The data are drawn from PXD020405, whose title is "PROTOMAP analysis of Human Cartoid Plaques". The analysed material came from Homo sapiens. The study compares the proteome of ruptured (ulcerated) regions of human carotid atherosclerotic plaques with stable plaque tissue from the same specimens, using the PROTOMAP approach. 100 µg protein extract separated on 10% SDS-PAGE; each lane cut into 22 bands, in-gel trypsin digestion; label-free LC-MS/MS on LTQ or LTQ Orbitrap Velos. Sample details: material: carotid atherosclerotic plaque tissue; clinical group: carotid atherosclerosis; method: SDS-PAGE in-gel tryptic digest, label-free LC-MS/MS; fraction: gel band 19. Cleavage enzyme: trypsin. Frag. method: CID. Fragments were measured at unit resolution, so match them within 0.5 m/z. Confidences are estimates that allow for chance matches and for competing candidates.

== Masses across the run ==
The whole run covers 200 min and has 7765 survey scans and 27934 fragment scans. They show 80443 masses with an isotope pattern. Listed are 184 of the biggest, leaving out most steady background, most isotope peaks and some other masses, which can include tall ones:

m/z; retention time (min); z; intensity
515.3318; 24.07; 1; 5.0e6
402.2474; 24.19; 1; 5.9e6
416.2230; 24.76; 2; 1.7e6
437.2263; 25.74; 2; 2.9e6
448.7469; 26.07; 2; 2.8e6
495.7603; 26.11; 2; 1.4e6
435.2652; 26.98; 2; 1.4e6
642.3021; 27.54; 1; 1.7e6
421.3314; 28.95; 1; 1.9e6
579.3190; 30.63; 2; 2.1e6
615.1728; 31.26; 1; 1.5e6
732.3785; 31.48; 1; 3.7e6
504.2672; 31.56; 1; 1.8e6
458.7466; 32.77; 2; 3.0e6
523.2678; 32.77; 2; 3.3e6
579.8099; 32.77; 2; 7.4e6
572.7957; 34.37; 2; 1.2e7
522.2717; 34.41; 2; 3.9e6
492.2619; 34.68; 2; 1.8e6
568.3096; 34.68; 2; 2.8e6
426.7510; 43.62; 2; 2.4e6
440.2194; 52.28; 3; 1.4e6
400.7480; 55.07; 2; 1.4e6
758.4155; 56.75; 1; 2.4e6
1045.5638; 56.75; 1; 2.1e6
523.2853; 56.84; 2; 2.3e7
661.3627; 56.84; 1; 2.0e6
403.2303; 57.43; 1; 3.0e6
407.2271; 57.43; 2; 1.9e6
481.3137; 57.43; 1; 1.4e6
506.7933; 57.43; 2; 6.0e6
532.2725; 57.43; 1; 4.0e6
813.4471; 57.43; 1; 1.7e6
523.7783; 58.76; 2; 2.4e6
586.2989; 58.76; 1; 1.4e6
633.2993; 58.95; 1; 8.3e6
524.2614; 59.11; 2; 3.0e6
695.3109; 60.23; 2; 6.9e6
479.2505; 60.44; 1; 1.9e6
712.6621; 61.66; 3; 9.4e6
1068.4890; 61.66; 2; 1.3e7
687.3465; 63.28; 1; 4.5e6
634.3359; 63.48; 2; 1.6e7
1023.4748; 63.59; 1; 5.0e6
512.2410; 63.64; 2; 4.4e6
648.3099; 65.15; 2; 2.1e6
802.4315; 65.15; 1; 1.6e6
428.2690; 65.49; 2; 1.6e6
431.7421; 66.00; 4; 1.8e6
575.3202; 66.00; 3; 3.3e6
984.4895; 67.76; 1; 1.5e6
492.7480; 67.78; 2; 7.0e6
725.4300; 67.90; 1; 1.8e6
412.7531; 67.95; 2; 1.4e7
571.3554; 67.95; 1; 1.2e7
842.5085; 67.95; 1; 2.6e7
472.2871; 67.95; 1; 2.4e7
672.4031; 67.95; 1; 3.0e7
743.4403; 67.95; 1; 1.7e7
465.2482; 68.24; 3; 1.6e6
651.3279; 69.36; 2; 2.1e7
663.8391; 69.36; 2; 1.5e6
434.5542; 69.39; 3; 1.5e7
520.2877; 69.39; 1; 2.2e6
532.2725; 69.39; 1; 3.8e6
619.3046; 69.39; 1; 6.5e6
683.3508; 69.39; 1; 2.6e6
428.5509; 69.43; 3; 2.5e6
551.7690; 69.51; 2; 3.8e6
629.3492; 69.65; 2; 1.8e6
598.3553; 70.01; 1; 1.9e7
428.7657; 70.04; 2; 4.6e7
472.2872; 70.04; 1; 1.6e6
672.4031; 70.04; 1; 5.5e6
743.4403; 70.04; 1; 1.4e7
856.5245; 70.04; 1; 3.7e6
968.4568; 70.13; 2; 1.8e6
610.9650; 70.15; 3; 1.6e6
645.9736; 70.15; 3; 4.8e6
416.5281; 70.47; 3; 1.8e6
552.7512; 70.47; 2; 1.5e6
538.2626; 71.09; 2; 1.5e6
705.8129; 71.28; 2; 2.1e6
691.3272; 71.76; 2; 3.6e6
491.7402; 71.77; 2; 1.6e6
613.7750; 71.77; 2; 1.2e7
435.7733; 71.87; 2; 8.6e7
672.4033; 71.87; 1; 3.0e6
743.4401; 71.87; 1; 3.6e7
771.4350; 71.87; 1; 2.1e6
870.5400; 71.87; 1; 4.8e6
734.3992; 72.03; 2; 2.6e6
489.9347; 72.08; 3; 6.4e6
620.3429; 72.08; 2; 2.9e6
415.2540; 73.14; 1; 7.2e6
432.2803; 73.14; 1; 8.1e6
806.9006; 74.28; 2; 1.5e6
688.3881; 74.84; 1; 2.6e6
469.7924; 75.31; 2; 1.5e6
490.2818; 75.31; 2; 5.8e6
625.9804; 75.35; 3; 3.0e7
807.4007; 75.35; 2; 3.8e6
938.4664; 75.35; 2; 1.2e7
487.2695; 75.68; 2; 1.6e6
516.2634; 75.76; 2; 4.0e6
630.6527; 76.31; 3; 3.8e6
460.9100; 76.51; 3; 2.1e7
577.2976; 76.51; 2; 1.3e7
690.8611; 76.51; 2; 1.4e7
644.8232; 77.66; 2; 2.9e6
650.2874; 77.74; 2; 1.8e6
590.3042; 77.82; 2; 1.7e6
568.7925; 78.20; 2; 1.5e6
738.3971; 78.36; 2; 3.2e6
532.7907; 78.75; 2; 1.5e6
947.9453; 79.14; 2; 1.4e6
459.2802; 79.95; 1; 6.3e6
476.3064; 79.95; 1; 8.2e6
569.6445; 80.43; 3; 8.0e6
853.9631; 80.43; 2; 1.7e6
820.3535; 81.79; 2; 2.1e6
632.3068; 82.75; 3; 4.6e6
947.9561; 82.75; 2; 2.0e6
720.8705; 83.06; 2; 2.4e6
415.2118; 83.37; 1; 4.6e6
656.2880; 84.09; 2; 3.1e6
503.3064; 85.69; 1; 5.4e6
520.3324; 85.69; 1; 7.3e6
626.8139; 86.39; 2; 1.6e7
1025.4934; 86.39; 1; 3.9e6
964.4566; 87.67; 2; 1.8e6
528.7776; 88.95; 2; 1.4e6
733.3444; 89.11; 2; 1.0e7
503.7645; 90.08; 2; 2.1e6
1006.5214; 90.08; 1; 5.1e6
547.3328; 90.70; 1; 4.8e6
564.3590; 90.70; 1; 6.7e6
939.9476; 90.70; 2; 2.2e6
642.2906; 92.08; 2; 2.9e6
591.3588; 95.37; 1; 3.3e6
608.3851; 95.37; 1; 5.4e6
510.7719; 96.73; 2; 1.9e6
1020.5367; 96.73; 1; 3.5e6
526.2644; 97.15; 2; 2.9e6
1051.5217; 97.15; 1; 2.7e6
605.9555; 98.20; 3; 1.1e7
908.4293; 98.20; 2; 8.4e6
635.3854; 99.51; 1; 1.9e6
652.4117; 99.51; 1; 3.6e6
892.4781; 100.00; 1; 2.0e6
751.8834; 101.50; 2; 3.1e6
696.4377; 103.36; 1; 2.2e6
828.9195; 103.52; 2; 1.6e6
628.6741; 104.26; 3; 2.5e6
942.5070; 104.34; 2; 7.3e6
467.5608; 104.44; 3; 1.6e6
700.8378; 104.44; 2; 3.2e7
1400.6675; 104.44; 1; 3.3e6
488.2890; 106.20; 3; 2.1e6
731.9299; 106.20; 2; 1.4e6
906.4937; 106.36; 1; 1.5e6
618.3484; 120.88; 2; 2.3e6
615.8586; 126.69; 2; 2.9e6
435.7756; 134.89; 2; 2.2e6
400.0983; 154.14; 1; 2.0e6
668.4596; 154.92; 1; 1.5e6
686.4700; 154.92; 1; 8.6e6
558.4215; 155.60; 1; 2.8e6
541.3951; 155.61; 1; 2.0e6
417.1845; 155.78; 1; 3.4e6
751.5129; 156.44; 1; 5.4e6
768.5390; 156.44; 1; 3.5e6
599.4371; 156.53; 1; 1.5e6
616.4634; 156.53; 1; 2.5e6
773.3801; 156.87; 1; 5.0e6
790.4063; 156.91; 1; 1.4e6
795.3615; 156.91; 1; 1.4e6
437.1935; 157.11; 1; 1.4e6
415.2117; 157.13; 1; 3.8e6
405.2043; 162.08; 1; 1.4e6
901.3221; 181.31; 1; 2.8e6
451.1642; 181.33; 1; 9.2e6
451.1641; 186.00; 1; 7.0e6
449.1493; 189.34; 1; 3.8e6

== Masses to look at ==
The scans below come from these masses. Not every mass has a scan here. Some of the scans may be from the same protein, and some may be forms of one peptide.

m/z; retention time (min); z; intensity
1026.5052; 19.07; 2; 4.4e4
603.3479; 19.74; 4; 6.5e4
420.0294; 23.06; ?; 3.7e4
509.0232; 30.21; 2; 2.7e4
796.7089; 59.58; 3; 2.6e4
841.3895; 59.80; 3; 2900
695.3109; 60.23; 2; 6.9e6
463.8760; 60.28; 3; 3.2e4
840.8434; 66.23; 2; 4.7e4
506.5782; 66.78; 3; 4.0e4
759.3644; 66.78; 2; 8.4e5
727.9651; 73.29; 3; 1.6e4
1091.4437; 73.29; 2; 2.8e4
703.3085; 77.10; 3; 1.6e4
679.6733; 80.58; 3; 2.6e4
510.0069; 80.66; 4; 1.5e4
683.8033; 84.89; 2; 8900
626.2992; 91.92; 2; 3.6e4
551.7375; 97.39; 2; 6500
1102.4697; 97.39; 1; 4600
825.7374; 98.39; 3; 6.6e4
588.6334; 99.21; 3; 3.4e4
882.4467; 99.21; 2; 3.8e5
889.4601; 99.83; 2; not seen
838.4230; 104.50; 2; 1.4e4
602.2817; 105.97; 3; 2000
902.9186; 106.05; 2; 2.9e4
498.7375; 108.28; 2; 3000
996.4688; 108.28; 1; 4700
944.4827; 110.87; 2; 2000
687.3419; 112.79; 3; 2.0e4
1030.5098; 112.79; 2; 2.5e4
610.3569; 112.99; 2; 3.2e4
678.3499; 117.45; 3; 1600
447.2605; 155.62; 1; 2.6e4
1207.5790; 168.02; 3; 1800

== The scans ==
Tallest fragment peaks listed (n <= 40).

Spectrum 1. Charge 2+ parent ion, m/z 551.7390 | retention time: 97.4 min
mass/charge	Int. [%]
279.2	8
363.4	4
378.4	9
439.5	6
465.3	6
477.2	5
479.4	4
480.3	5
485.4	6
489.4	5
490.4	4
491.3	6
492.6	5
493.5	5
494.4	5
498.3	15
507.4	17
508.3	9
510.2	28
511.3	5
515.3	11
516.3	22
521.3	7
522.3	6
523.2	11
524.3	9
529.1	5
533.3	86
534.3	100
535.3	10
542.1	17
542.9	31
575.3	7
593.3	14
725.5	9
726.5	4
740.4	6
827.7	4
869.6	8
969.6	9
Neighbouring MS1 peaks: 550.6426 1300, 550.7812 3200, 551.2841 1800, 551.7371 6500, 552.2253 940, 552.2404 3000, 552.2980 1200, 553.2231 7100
Peak assignments: 542.9 = precursor-18(2+), 510.2 = y5, 593.3 = b5, 969.6 = y9-18, 378.4 = b3, 725.5 = y7, 279.2 = b2, 869.6 = b7, 575.3 = b5-18, 740.4 = b6, 465.3 = b4, 511.3 = y5+i, 363.4 = y4, 726.5 = y7+i
Sequence: DYVSQFEGSA
Confidence: 0.99
Could also be: nothing close
Protein: Apolipoprotein A-I (APOA1, P02647)

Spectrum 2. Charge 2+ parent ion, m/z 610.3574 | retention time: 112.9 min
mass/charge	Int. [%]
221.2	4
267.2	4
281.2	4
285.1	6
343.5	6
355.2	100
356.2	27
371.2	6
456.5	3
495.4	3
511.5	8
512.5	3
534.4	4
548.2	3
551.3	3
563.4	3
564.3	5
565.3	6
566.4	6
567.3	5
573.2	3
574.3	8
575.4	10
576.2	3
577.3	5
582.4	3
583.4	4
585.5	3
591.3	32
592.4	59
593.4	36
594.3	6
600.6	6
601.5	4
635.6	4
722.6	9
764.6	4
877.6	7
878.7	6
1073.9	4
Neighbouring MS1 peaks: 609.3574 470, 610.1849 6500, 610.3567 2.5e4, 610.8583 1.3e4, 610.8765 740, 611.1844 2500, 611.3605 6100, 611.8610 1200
Peak assignments: 722.6 = y6, 511.5 = y9(2+), 877.6 = b8, 343.5 = y3, 764.6 = b7, 635.6 = b6, 585.5 = y5, 456.5 = y4
Sequence: VVDALHEIPVK
Confidence: 0.75
Could also be: nothing close
Protein: Insulin-like growth factor-binding protein 7 (IGFBP7, Q16270), if the peptide is right

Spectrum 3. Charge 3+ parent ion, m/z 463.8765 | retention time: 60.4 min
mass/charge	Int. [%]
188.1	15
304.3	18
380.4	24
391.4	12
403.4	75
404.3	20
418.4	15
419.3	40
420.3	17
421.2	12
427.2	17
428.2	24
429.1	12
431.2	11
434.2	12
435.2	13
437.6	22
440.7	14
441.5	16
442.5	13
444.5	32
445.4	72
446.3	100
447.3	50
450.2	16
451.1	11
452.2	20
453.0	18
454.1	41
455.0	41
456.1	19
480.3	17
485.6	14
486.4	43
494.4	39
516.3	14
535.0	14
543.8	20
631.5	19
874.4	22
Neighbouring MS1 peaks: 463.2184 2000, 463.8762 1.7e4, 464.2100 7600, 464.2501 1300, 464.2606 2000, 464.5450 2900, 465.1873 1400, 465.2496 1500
Peak assignments: 403.4 = y3, 486.4 = y8(2+), 419.3 = b4, 494.4 = b9(2+), 380.4 = b7(2+), 874.4 = b8, 404.3 = y3+i, 543.8 = b10(2+) or y9(2+), 631.5 = y5, 304.3 = y2, 535.0 = b10-18(2+) or y9-18(2+), 516.3 = b5 or y4
Sequence: SSEDPNEDIVER
Confidence: 0.99
Could also be: nothing close
Protein: Immunoglobulin J chain (JCHAIN, P01591)

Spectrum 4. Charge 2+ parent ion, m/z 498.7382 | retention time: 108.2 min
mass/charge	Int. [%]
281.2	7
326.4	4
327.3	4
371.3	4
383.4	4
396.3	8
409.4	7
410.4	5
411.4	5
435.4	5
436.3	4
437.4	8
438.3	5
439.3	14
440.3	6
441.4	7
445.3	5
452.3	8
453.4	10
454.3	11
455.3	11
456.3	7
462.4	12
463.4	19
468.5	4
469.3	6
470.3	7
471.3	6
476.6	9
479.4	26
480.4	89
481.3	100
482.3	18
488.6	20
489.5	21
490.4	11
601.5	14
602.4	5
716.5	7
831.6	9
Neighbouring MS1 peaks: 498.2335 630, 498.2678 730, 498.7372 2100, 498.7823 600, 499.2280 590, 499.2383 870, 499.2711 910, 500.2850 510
Peak assignments: 601.5 = b5, 831.6 = b7, 396.3 = y3, 470.3 = b4-18, 281.2 = y2, 716.5 = b6, 602.4 = b5+i
Sequence: VQPYLDDF
Confidence: 0.95
Could also be: nothing close
Protein: Apolipoprotein A-I (APOA1, P02647)

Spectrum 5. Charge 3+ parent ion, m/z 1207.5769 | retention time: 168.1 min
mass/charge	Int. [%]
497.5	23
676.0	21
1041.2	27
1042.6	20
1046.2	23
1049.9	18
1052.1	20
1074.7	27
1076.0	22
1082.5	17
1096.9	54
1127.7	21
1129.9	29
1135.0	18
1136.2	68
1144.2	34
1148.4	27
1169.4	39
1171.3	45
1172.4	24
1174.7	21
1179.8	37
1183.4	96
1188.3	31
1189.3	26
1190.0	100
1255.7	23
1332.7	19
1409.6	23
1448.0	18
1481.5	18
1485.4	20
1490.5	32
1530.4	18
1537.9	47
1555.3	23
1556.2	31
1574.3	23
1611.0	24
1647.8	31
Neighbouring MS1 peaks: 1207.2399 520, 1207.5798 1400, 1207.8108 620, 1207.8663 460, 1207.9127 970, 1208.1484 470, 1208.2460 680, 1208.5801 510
Peak assignments: 1537.9 = y13, 1171.3 = b20(2+), 1409.6 = y12, 1042.6 = b18(2+), 1135.0 = b29(3+), 1082.5 = b9
Sequence: C[Propionamide]PGRPWKSVSEINPTTQMKESYYFDLTDGLS
Confidence: 0.30
Could also be: PSESDELQTIQEDSAATSESLDVMASQKRPSQR, probability 0.10
More than one peptide fits the precursor and some of the fragments.
Protein: Kininogen-1 (KNG1, P01042), if the peptide is right

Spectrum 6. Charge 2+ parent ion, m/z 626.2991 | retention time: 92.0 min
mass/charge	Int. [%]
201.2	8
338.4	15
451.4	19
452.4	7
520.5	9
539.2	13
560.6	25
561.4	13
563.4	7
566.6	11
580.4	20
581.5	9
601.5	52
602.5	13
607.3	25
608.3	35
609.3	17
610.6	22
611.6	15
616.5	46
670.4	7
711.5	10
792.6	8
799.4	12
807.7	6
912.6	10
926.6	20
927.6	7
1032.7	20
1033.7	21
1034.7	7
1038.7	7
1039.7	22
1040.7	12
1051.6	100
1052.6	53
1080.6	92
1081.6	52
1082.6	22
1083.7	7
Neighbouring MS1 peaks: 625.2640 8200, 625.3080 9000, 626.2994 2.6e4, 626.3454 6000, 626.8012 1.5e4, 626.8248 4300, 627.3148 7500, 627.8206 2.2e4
Peak assignments: 1051.6 = y9, 1052.6 = y9+i, 201.2 = b2, 792.6 = y6
Sequence: TVGSDTFYSFK
Confidence: 0.90
Could also be: nothing close
Protein: Kininogen-1 (KNG1, P01042)

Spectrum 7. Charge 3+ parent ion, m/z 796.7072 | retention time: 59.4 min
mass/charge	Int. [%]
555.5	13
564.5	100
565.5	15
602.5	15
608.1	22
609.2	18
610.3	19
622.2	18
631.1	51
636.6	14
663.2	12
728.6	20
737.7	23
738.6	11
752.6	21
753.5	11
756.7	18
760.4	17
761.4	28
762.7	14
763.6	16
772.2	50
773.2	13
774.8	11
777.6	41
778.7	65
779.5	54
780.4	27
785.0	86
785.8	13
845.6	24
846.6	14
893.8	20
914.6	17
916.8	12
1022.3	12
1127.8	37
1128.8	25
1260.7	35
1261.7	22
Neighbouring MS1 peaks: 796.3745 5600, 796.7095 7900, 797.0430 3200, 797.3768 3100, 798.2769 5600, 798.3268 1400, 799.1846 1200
Peak assignments: 564.5 = y11(2+), 631.1 = b12(2+), 772.2 = b15(2+), 1127.8 = y11, 1260.7 = b12, 1128.8 = y11+i, 845.6 = y8, 737.7 = y15(2+), 1261.7 = b12+i, 608.1 = y12(2+), 893.8 = b18(2+), 914.6 = b8, 602.5 = y5, 636.6 = y13(2+), 846.6 = y8+i, 555.5 = b5-17 or y11-18(2+), 916.8 = y9, 1022.3 = b20(2+)
Sequence: ANRTEENVSDGSPNAGSVEQTPK isolated at M+1
Confidence: 0.25
Could also be: ANRTEENVSDGSPN[Deamidated]AGSVEQTPK, probability 0.25; AN[Deamidated]RTEENVSDGSPNAGSVEQTPK, probability 0.15; ANRTEEN[Deamidated]VSDGSPNAGSVEQTPK, probability 0.10
Protein: Cyclin-dependent kinase inhibitor 1B (CDKN1B, P46527), if the peptide is right

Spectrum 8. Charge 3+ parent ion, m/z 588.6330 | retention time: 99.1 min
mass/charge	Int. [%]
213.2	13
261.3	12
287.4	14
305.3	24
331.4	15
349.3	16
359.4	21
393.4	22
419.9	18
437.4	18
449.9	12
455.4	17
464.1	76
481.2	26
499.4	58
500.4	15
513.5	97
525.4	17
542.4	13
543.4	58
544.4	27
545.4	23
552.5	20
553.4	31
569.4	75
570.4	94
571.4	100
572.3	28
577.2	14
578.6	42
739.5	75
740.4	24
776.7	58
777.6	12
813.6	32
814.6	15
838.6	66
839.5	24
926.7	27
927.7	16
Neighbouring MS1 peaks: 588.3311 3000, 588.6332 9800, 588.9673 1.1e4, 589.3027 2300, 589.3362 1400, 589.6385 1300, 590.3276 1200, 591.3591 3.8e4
Peak assignments: 513.5 = b10(2+), 464.1 = b9(2+), 739.5 = y6, 838.6 = y7, 776.7 = y14(2+), 813.6 = b8, 926.7 = b9, 740.4 = y6+i, 839.5 = y7+i, 359.4 = y3-18, 419.9 = y7(2+), 927.7 = b9+i, 814.6 = b8+i, 213.2 = b2
Sequence: LVSLSAQNLVDC[Carbamidomethyl]STEK
Confidence: 0.90
Could also be: nothing close
Protein: Cathepsin S (CTSS, P25774)

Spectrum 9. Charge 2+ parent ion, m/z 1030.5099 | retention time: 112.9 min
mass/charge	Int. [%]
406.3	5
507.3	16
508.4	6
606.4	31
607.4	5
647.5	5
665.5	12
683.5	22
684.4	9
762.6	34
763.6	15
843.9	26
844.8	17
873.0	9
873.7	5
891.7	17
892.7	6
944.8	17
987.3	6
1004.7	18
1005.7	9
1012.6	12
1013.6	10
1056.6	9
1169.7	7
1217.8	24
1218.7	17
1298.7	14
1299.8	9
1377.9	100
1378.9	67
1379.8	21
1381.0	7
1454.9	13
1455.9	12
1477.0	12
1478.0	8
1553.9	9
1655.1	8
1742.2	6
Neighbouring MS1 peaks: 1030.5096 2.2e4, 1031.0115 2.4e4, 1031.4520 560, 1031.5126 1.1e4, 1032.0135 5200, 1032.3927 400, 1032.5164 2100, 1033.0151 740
Peak assignments: 1377.9 = y14, 1378.9 = y14+i, 762.6 = y8, 606.4 = y6, 1217.8 = y13, 683.5 = b8, 1004.7 = y10, 944.8 = y20(2+), 1218.7 = y13+i, 891.7 = y9, 507.3 = y5, 763.6 = y8+i, 1298.7 = b14, 1454.9 = b16, 665.5 = b8-18, 1455.9 = b16+i, 1477.0 = y15, 1299.8 = b14+i, 1005.7 = y10+i, 1553.9 = b17, 684.4 = b8+i, 1056.6 = b12, 1478.0 = y15+i, 1655.1 = b18, 1169.7 = b13, 1742.2 = b19, 892.7 = y9+i, 508.4 = y5+i, 607.4 = y6+i, 873.7 = y9-18, 406.3 = y4
Sequence: GDSGGPLVC[Carbamidomethyl]GGVLEGVVTSGSR
Confidence: 0.99
Could also be: nothing close
Protein: Complement factor D (CFD, P00746)

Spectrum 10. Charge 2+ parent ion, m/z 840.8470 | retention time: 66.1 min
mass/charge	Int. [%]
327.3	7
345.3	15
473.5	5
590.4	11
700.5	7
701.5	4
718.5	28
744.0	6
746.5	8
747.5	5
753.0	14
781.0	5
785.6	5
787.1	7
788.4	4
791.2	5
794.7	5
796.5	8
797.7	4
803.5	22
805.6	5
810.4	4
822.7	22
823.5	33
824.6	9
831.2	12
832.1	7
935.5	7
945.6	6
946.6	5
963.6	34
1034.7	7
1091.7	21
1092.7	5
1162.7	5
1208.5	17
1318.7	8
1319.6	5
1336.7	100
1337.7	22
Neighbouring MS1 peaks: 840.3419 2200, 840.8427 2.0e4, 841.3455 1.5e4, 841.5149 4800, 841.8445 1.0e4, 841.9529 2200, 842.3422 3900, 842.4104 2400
Peak assignments: 1336.7 = b12, 963.6 = y9, 718.5 = b7, 1337.7 = b12+i, 1091.7 = y11, 1208.5 = b11, 345.3 = y4, 590.4 = b5, 1318.7 = b12-18, 746.5 = y7, 700.5 = b7-18, 1034.7 = y10, 935.5 = b9, 327.3 = y4-18, 945.6 = y9-18, 473.5 = y5, 1162.7 = y12, 1092.7 = y11+i
Sequence: EQC[Carbamidomethyl]TAGAGC[Carbamidomethyl]C[Carbamidomethyl]LQPATG
Confidence: 0.90
Could also be: nothing close
Protein: Tenascin (TNC, P24821)

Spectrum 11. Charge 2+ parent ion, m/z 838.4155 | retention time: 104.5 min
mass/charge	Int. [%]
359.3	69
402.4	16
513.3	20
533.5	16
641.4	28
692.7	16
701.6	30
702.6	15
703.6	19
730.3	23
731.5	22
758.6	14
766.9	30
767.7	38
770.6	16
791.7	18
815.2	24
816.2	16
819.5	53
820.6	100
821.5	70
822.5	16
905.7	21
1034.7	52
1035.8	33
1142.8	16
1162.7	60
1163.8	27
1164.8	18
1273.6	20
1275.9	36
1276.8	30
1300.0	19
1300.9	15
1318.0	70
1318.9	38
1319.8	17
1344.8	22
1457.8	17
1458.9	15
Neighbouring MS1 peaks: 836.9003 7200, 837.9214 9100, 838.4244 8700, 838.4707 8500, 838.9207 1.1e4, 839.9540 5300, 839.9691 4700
Peak assignments: 1162.7 = y11, 1034.7 = y10, 1275.9 = y12, 1035.8 = y10+i, 766.9 = y15(2+), 1276.8 = y12+i, 641.4 = b7, 1163.8 = y11+i, 1344.8 = b14, 905.7 = y9, 513.3 = b6, 1273.6 = b13, 703.6 = y7, 1457.8 = b15, 1142.8 = b12, 533.5 = y5, 770.6 = b8, 402.4 = y4, 1458.9 = b15+i
Sequence: AAAGELQEDSGLMALAK isolated at M+1
Confidence: 0.90
Could also be: nothing close
Protein: EF-hand domain-containing protein D1 (EFHD1, Q9BUP0)

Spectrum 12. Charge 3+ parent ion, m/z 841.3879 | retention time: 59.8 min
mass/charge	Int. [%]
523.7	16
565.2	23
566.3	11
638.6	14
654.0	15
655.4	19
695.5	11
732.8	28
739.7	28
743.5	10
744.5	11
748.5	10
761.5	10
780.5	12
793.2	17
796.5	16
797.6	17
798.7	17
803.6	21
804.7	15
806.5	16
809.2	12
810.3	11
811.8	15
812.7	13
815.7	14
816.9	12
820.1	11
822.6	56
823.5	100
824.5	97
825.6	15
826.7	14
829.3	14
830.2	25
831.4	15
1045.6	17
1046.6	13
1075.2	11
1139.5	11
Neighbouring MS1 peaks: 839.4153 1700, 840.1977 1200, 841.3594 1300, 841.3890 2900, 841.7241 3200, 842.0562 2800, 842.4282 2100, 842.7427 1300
Peak assignments: none made
Sequence: unassigned

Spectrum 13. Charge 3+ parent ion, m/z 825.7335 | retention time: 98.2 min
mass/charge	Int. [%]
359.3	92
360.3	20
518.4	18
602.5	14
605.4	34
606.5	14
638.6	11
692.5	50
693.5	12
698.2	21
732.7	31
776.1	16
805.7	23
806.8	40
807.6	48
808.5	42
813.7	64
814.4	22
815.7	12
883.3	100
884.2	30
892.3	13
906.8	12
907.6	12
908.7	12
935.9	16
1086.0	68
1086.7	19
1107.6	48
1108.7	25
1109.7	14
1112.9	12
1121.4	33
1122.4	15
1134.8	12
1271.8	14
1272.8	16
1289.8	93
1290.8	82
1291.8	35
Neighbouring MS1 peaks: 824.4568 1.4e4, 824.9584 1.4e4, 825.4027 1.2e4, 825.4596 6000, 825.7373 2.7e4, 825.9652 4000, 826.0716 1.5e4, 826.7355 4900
Peak assignments: 1086.0 = b22(2+), 692.5 = y7, 605.4 = y6, 1121.4 = y23(2+), 805.7 = y8, 518.4 = y5, 606.5 = y6+i, 1112.9 = b23-18(2+) or y23-17(2+), 906.8 = y9, 693.5 = y7+i
Sequence: M[Oxidation]SGDLSSN[Deamidated]VTVSVTSSTISSNVASK
Confidence: 0.50
Could also be: nothing close
Protein: Keratin, type II cytoskeletal 2 epidermal (KRT2, P35908) (or a close relative), a common contaminant, if the peptide is right

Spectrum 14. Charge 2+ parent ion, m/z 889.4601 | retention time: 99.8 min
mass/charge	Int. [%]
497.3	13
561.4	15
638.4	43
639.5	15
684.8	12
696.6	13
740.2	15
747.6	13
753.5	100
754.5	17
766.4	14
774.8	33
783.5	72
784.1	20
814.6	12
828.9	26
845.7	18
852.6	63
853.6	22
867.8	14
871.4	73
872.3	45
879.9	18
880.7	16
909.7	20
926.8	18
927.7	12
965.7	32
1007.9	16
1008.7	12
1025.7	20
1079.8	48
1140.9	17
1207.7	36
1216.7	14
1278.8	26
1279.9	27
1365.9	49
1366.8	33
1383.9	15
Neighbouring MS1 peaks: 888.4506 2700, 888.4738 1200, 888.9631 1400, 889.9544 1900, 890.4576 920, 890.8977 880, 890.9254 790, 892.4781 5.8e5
Peak assignments: 753.5 = y6, 783.5 = y14(2+), 852.6 = y7, 1365.9 = y12, 1079.8 = y9, 638.4 = y5, 1207.7 = y10, 1366.8 = y12+i, 965.7 = y8, 1278.8 = y11, 853.6 = y7+i, 909.7 = b9-17, 1025.7 = b10, 926.8 = b9, 1140.9 = b11, 754.5 = y6+i, 639.5 = y5+i, 740.2 = y13(2+), 1383.9 = b13-18, 927.7 = b9+i
Sequence: LVSLSAQNLVDC[Propionamide]STEK
Confidence: 0.35
Could also be: nothing close
Protein: Cathepsin S (CTSS, P25774), if the peptide is right

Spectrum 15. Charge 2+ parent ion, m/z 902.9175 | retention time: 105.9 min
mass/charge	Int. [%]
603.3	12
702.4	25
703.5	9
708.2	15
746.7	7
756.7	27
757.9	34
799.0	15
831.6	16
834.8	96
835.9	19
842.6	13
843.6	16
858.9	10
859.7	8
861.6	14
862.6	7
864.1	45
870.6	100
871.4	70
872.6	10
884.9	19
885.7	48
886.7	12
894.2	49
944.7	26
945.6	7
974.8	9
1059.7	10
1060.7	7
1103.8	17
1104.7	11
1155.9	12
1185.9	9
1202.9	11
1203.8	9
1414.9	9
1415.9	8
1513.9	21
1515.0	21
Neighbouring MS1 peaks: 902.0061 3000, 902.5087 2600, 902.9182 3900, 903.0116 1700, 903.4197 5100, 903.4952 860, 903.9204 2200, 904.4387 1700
Peak assignments: 894.2 = precursor-18(2+), 944.7 = b8, 702.4 = b6, 1513.9 = b13, 1515.0 = b13+i, 1103.8 = y10, 843.6 = y8-18, 831.6 = b7, 861.6 = y8, 603.3 = b5, 1202.9 = y11, 1104.7 = y10+i, 1059.7 = b9, 703.5 = b6+i, 1414.9 = b12, 974.8 = y9, 1203.8 = y11+i, 746.7 = y7, 945.6 = b8+i, 862.6 = y8+i, 1060.7 = b9+i
Sequence: C[Carbamidomethyl]DPTEVELDNQIVTAT
Confidence: 0.90
Could also be: nothing close
Protein: Immunoglobulin J chain (JCHAIN, P01591)

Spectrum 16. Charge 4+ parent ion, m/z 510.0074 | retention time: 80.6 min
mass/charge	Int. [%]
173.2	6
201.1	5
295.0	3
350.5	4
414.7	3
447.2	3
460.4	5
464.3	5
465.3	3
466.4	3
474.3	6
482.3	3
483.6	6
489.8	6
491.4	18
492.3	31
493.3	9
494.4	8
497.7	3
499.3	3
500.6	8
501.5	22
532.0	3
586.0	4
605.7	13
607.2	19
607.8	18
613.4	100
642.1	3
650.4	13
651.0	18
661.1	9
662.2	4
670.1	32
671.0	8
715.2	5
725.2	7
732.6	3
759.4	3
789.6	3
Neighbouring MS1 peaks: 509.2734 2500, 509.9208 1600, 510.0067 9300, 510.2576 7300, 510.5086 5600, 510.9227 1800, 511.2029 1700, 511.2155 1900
Peak assignments: 613.4 = y15(3+), 670.1 = y11(2+), 607.2 = y15-18(3+), 651.0 = y16(3+), 605.7 = y10(2+), 661.1 = y11-18(2+), 474.3 = y8(2+), 173.2 = a2, 460.4 = y4, 201.1 = b2, 414.7 = b7(2+), 532.0 = y9(2+), 789.6 = b13(2+)
Sequence: SLKELQEM[Oxidation]DKDDESLIK
Confidence: 0.99
Could also be: nothing close
Protein: Rho GDP-dissociation inhibitor 2 (ARHGDIB, P52566)

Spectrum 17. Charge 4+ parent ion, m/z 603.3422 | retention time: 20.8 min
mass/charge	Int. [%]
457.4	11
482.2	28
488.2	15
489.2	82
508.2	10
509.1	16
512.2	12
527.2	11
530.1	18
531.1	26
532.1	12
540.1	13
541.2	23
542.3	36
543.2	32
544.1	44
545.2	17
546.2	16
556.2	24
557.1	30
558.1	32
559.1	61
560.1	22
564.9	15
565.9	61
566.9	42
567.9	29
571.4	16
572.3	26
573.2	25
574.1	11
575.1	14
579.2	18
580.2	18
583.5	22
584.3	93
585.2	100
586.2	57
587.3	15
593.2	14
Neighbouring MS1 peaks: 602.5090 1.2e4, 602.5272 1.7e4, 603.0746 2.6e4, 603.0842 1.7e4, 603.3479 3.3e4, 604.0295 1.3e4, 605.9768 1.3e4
Peak assignments: none made
Sequence: unknown

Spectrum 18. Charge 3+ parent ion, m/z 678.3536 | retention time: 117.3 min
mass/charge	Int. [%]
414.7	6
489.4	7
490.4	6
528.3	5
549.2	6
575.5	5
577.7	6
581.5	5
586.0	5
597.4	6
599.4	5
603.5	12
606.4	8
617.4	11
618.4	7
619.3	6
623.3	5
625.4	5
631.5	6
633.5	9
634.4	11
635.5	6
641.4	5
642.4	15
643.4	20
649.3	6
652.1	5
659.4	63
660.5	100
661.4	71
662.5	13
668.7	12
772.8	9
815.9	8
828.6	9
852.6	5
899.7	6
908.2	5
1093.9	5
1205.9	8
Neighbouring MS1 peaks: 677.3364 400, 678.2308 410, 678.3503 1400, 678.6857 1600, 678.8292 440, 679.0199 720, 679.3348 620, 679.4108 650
Peak assignments: 659.4 = y12(2+), 603.5 = b11(2+), 828.6 = y8, 772.8 = y14(2+), 1205.9 = b11, 908.2 = y17(2+), 652.1 = b12(2+)
Sequence: AFLASPEYVNLPIN[Deamidated]GNGKQ
Confidence: 0.50
Could also be: AFLASPEYVNLPINGN[Deamidated]GKQ, probability 0.35
Localization is not certain.
Protein: Glutathione S-transferase P (GSTP1, P09211)

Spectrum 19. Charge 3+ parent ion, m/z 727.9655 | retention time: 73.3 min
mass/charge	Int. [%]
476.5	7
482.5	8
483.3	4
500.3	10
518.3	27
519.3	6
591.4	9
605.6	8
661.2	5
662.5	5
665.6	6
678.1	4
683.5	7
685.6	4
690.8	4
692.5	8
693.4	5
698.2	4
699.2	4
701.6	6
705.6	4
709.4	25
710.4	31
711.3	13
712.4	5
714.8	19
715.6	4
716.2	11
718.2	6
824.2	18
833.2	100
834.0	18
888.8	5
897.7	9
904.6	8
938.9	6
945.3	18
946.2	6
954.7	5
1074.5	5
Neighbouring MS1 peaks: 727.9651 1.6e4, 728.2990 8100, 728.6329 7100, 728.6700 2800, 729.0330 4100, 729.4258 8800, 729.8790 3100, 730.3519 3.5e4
Peak assignments: 833.2 = y14(2+), 518.3 = b5, 824.2 = y14-18(2+), 500.3 = b5-18, 897.7 = y15(2+), 591.4 = y5, 904.6 = b16(2+), 476.5 = y4, 519.3 = b5+i, 662.5 = y11(2+)
Sequence: SSTLEPEDDDEDEEDTVTR
Confidence: 0.90
Could also be: nothing close
Protein: Protein eva-1 homolog B (EVA1B, Q9NVM1)

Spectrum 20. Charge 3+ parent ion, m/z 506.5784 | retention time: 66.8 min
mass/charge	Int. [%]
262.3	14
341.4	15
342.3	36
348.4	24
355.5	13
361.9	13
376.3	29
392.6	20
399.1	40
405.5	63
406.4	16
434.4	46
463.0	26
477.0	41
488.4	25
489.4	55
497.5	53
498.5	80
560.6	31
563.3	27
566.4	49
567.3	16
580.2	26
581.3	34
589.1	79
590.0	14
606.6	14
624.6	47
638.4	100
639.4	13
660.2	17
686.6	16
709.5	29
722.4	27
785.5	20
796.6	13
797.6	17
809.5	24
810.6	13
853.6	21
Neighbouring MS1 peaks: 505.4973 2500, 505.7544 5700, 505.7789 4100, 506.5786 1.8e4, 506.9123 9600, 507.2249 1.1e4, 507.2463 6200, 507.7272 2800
Peak assignments: 589.1 = y12(2+), 405.5 = y7(2+), 566.4 = y4, 624.6 = y13(2+), 477.0 = b13(2+), 399.1 = b11(2+), 342.3 = b5, 560.6 = y11(2+), 709.5 = b10, 722.4 = y6, 809.5 = y7, 853.6 = b12, 660.2 = y14(2+), 567.3 = y4+i, 406.4 = y3, 686.6 = b16(2+) or y15-18(2+), 606.6 = b15(2+), 355.5 = b10(2+), 810.6 = y7+i, 796.6 = b11, 361.9 = y6(2+)
Sequence: AGAAAGGPGVSGVC[Carbamidomethyl]VC[Carbamidomethyl]K
Confidence: 0.99
Could also be: nothing close
Protein: Insulin-like growth factor-binding protein 7 (IGFBP7, Q16270)

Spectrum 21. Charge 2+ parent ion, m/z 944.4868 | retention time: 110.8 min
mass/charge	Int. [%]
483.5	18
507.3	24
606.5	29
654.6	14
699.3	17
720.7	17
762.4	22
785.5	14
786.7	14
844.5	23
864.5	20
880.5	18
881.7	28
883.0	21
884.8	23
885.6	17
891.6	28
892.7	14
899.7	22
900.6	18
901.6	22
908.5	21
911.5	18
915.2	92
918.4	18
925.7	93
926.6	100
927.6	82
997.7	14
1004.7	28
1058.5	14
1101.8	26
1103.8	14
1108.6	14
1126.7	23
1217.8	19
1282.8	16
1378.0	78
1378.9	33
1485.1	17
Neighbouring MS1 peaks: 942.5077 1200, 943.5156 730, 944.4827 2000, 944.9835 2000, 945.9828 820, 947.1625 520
Compared with scan 9, the neutral mass is about 172.05 Da lighter. The peaks in common include scan 9's y5, y6, y8, y9, y10, y13 and y14. Moved by the same mass: that scan's b13 to 997.7 (b11 here), b14 to 1126.7 (b12 here), b16 to 1282.8 (b14 here).
Peak assignments: 1378.0 = y14, 1378.9 = y14+i, 606.5 = y6, 891.6 = y9, 1004.7 = y10, 507.3 = y5, 1126.7 = b12, 762.4 = y8, 1217.8 = y13, 483.5 = a6, 1282.8 = b14, 1103.8 = y11, 892.7 = y9+i, 785.5 = b9, 997.7 = b11
Sequence: SGGPLVC[Carbamidomethyl]GGVLEGVVTSGSR
Confidence: 0.90
Could also be: nothing close
Protein: Complement factor D (CFD, P00746)

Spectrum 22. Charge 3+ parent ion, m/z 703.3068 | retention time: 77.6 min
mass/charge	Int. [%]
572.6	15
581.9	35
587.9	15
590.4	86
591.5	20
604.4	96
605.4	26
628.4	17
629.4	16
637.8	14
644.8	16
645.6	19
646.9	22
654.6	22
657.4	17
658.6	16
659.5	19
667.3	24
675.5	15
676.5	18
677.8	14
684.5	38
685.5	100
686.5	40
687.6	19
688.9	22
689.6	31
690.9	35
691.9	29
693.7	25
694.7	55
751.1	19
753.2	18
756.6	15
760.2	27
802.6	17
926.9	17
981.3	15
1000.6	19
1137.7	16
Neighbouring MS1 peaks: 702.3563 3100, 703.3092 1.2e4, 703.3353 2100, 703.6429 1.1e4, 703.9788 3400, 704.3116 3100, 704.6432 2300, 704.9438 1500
Peak assignments: 590.4 = y5, 689.6 = y6, 760.2 = b12(2+), 591.5 = y5+i, 751.1 = b12-18(2+), 802.6 = y7
Sequence: QQC[Carbamidomethyl]KDIDEC[Propionamide]DIVPDAC[Carbamidomethyl]K
Confidence: 0.30
Could also be: nothing close
Protein: EGF-containing fibulin-like extracellular matrix protein 1 (EFEMP1, Q12805), if the peptide is right

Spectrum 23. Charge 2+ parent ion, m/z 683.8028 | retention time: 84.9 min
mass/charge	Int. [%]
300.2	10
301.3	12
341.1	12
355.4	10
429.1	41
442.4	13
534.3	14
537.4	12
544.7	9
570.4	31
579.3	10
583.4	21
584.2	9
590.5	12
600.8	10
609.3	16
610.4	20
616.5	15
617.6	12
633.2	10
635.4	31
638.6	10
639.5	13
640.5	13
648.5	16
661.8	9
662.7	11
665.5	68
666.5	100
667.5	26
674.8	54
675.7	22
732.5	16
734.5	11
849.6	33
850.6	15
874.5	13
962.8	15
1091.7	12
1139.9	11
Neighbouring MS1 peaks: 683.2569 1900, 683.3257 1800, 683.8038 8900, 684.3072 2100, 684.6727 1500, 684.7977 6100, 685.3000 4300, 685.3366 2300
Peak assignments: 674.8 = precursor-18(2+), 849.6 = y7, 635.4 = y5, 732.5 = b6, 962.8 = y8, 850.6 = y7+i, 534.3 = y4, 1091.7 = y9, 734.5 = y6, 633.2 = b5
Sequence: N[Deamidated]C[Carbamidomethyl]ELDVTC[Carbamidomethyl]NIK
Confidence: 0.99
Could also be: nothing close
Protein: Coagulation factor IX (F9, P00740)

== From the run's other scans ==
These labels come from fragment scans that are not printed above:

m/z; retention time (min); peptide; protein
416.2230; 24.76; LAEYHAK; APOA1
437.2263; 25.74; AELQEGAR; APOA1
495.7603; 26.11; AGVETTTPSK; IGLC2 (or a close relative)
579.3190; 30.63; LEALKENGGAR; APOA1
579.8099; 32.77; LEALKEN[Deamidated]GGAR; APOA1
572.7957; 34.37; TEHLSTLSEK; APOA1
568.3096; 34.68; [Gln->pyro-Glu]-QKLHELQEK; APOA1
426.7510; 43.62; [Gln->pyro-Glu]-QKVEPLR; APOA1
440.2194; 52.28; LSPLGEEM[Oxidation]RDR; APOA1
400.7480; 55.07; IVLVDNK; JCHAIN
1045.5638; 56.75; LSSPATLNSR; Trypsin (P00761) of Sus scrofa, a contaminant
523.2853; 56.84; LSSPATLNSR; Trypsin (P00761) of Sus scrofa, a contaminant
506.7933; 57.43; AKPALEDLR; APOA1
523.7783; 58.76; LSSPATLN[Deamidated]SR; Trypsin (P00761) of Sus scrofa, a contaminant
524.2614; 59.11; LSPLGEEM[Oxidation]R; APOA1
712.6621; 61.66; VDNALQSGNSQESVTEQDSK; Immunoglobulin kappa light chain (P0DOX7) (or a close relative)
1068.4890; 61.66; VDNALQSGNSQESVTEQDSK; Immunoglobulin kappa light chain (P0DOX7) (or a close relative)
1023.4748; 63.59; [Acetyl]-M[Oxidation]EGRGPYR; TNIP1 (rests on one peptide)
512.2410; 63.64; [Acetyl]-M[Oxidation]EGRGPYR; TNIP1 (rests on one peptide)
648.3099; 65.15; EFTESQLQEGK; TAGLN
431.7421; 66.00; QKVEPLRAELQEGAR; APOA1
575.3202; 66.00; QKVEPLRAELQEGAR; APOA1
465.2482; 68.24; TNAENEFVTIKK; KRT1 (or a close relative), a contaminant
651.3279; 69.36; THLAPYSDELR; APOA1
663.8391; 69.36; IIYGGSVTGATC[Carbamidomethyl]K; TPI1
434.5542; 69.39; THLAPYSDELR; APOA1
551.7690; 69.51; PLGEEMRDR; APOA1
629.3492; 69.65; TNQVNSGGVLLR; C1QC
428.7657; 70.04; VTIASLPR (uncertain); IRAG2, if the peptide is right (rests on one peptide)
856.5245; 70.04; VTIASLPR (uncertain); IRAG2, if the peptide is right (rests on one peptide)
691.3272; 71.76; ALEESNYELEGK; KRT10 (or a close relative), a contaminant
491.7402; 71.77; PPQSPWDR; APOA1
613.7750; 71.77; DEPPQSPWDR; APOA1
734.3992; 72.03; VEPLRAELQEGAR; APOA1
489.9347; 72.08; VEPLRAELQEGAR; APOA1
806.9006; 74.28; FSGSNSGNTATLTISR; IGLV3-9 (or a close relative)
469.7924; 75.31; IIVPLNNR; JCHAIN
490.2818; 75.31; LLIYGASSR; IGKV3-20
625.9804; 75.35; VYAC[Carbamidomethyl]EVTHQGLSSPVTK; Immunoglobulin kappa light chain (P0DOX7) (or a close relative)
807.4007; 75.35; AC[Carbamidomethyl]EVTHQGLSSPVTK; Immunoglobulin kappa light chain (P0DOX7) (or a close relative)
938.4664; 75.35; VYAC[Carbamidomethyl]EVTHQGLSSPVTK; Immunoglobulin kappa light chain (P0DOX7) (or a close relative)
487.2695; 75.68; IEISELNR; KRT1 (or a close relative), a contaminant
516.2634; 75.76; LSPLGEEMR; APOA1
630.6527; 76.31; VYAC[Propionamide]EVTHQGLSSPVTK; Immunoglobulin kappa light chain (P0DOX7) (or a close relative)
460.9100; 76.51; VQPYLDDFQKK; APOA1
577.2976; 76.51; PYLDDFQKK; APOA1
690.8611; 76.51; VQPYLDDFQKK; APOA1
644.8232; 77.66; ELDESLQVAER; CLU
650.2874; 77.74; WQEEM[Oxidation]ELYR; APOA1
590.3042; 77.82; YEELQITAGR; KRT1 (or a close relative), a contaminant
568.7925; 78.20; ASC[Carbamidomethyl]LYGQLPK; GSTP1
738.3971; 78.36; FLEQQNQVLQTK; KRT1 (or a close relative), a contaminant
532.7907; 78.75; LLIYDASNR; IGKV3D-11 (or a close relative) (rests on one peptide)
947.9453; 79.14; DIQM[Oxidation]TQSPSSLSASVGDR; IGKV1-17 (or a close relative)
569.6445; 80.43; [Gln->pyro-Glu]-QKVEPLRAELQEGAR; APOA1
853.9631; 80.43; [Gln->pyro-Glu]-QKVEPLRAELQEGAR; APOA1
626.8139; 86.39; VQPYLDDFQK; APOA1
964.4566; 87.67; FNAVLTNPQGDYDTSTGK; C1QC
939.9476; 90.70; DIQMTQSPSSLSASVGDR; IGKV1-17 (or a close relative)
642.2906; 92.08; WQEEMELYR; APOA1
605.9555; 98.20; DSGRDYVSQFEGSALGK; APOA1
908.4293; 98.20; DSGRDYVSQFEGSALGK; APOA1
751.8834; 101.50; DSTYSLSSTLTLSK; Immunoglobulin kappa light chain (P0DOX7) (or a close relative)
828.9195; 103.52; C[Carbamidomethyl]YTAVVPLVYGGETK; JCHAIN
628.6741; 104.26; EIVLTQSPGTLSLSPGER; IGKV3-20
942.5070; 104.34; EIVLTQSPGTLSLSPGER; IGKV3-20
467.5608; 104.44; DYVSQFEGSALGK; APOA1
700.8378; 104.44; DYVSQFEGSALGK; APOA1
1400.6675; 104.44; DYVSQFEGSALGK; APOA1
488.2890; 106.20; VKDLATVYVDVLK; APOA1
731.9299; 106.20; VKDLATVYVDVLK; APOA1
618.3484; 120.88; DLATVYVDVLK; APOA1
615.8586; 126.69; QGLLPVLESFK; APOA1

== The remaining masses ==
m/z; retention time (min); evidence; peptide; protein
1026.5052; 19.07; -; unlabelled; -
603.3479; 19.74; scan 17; unlabelled; -
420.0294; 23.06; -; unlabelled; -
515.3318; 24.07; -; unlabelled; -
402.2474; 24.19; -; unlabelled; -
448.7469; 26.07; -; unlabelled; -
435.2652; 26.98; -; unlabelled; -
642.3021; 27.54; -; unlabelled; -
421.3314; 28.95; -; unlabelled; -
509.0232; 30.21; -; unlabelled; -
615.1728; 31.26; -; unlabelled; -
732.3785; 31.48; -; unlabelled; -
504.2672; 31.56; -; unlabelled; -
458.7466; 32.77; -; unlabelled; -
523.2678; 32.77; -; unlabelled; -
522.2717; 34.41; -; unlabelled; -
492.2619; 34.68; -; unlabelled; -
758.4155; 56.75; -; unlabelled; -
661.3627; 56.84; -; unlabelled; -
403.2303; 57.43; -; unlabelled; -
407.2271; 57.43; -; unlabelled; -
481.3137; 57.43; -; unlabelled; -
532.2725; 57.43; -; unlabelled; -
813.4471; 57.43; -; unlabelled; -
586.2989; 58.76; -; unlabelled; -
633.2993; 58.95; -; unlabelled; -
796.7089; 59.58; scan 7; ANRTEENVSDGSPNAGSVEQTPK isolated at M+1 (only a guess); CDKN1B, if the peptide is right
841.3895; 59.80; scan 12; unlabelled; -
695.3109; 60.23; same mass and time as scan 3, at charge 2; SSEDPNEDIVER; JCHAIN
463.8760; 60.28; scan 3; SSEDPNEDIVER; JCHAIN
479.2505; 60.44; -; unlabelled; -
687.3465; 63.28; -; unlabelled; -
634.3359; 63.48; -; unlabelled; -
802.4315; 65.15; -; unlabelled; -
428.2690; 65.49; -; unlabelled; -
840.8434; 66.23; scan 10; EQC[Carbamidomethyl]TAGAGC[Carbamidomethyl]C[Carbamidomethyl]LQPATG; TNC
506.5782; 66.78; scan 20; AGAAAGGPGVSGVC[Carbamidomethyl]VC[Carbamidomethyl]K; IGFBP7
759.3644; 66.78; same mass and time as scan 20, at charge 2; AGAAAGGPGVSGVC[Carbamidomethyl]VC[Carbamidomethyl]K; IGFBP7
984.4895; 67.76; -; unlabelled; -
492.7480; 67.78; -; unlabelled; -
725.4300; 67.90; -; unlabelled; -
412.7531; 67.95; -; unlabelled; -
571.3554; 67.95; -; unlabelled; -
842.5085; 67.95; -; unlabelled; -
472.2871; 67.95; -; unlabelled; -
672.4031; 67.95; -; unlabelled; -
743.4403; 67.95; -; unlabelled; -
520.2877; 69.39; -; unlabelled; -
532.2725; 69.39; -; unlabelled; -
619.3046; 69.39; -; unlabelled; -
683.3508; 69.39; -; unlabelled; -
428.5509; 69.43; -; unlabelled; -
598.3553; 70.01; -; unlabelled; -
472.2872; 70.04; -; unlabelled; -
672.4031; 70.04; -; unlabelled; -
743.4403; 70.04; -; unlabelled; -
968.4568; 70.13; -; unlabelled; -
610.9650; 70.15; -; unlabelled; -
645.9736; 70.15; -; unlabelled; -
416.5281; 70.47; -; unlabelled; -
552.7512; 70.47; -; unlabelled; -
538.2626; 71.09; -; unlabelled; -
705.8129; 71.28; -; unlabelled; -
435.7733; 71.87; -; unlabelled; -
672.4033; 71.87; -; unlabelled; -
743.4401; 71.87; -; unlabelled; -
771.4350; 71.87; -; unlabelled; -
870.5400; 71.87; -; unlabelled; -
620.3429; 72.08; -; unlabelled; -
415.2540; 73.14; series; likely a PEG-type polymer or detergent, in a series with steps of C2H4O; -
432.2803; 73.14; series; likely a PEG-type polymer or detergent, in a series with steps of C2H4O; -
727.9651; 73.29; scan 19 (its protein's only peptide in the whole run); SSTLEPEDDDEDEEDTVTR; EVA1B (rests on one peptide)
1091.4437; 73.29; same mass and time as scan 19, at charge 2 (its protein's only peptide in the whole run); SSTLEPEDDDEDEEDTVTR; EVA1B (rests on one peptide)
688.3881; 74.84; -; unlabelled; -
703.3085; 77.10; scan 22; QQC[Carbamidomethyl]KDIDEC[Propionamide]DIVPDAC[Carbamidomethyl]K (only a guess); EFEMP1, if the peptide is right
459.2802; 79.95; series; likely a PEG-type polymer or detergent, in a series with steps of C2H4O; -
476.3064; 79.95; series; likely a PEG-type polymer or detergent, in a series with steps of C2H4O; -
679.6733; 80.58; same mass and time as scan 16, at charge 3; SLKELQEM[Oxidation]DKDDESLIK; ARHGDIB
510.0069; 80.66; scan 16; SLKELQEM[Oxidation]DKDDESLIK; ARHGDIB
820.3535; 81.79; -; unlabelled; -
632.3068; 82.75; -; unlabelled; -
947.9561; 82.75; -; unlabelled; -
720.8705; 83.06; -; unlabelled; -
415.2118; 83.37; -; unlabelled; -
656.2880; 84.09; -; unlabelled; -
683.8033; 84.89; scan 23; N[Deamidated]C[Carbamidomethyl]ELDVTC[Carbamidomethyl]NIK; F9
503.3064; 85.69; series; likely a PEG-type polymer or detergent, in a series with steps of C2H4O; -
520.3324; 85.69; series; likely a PEG-type polymer or detergent, in a series with steps of C2H4O; -
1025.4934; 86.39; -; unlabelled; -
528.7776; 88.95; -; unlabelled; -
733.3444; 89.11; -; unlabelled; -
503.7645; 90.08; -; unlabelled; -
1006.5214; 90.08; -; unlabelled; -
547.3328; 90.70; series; likely a PEG-type polymer or detergent, in a series with steps of C2H4O; -
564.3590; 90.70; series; likely a PEG-type polymer or detergent, in a series with steps of C2H4O; -
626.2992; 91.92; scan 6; TVGSDTFYSFK; KNG1
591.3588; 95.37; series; likely a PEG-type polymer or detergent, in a series with steps of C2H4O; -
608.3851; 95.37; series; likely a PEG-type polymer or detergent, in a series with steps of C2H4O; -
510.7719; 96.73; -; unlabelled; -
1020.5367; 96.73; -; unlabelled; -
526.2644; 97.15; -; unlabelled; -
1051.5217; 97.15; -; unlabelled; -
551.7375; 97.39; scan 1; DYVSQFEGSA; APOA1
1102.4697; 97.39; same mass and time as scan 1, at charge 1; DYVSQFEGSA; APOA1
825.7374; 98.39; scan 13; M[Oxidation]SGDLSSN[Deamidated]VTVSVTSSTISSNVASK (uncertain); KRT2 (or a close relative), a contaminant, if the peptide is right
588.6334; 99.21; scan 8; LVSLSAQNLVDC[Carbamidomethyl]STEK; CTSS
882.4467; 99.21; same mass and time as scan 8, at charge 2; LVSLSAQNLVDC[Carbamidomethyl]STEK; CTSS
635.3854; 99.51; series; likely a PEG-type polymer or detergent, in a series with steps of C2H4O; -
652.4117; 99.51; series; likely a PEG-type polymer or detergent, in a series with steps of C2H4O; -
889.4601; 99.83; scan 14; LVSLSAQNLVDC[Propionamide]STEK (only a guess); CTSS, if the peptide is right
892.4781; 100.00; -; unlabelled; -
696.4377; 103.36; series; likely a PEG-type polymer or detergent, in a series with steps of C2H4O; -
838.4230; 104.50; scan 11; AAAGELQEDSGLMALAK isolated at M+1; EFHD1
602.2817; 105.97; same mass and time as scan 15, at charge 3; C[Carbamidomethyl]DPTEVELDNQIVTAT; JCHAIN
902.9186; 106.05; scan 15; C[Carbamidomethyl]DPTEVELDNQIVTAT; JCHAIN
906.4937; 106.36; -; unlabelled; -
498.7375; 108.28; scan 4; VQPYLDDF; APOA1
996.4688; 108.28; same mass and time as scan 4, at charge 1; VQPYLDDF; APOA1
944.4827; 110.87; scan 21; SGGPLVC[Carbamidomethyl]GGVLEGVVTSGSR; CFD
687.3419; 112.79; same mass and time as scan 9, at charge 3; GDSGGPLVC[Carbamidomethyl]GGVLEGVVTSGSR; CFD
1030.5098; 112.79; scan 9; GDSGGPLVC[Carbamidomethyl]GGVLEGVVTSGSR; CFD
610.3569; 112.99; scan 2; VVDALHEIPVK (uncertain); IGFBP7, if the peptide is right
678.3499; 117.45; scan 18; AFLASPEYVNLPIN[Deamidated]GNGKQ (site uncertain); GSTP1
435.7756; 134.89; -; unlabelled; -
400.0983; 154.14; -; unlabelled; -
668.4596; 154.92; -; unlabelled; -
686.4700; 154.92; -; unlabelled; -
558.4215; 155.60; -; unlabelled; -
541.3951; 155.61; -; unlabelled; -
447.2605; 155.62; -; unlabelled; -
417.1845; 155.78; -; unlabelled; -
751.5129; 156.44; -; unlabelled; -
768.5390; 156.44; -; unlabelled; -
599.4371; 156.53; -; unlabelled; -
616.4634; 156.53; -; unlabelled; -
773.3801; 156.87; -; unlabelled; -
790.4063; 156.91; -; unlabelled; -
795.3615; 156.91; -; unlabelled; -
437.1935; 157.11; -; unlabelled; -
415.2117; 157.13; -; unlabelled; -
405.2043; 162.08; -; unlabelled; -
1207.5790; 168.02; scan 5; C[Propionamide]PGRPWKSVSEINPTTQMKESYYFDLTDGLS (only a guess); KNG1, if the peptide is right
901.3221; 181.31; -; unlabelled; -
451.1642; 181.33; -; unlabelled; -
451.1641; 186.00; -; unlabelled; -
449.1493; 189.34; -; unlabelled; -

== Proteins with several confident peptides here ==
- Scans 1 and 4: 2 peptides of Apolipoprotein A-I (APOA1, P02647). These scans cover residues 52-61 and 121-128 of its 267 residues.
- Scans 3 and 15: 2 peptides of Immunoglobulin J chain (JCHAIN, P01591). These scans cover residues 47-58 and 94-109 of its 159 residues.
- Scans 9 and 21: 2 peptides of Complement factor D (CFD, P00746). These scans cover residues 206-227 of its 253 residues.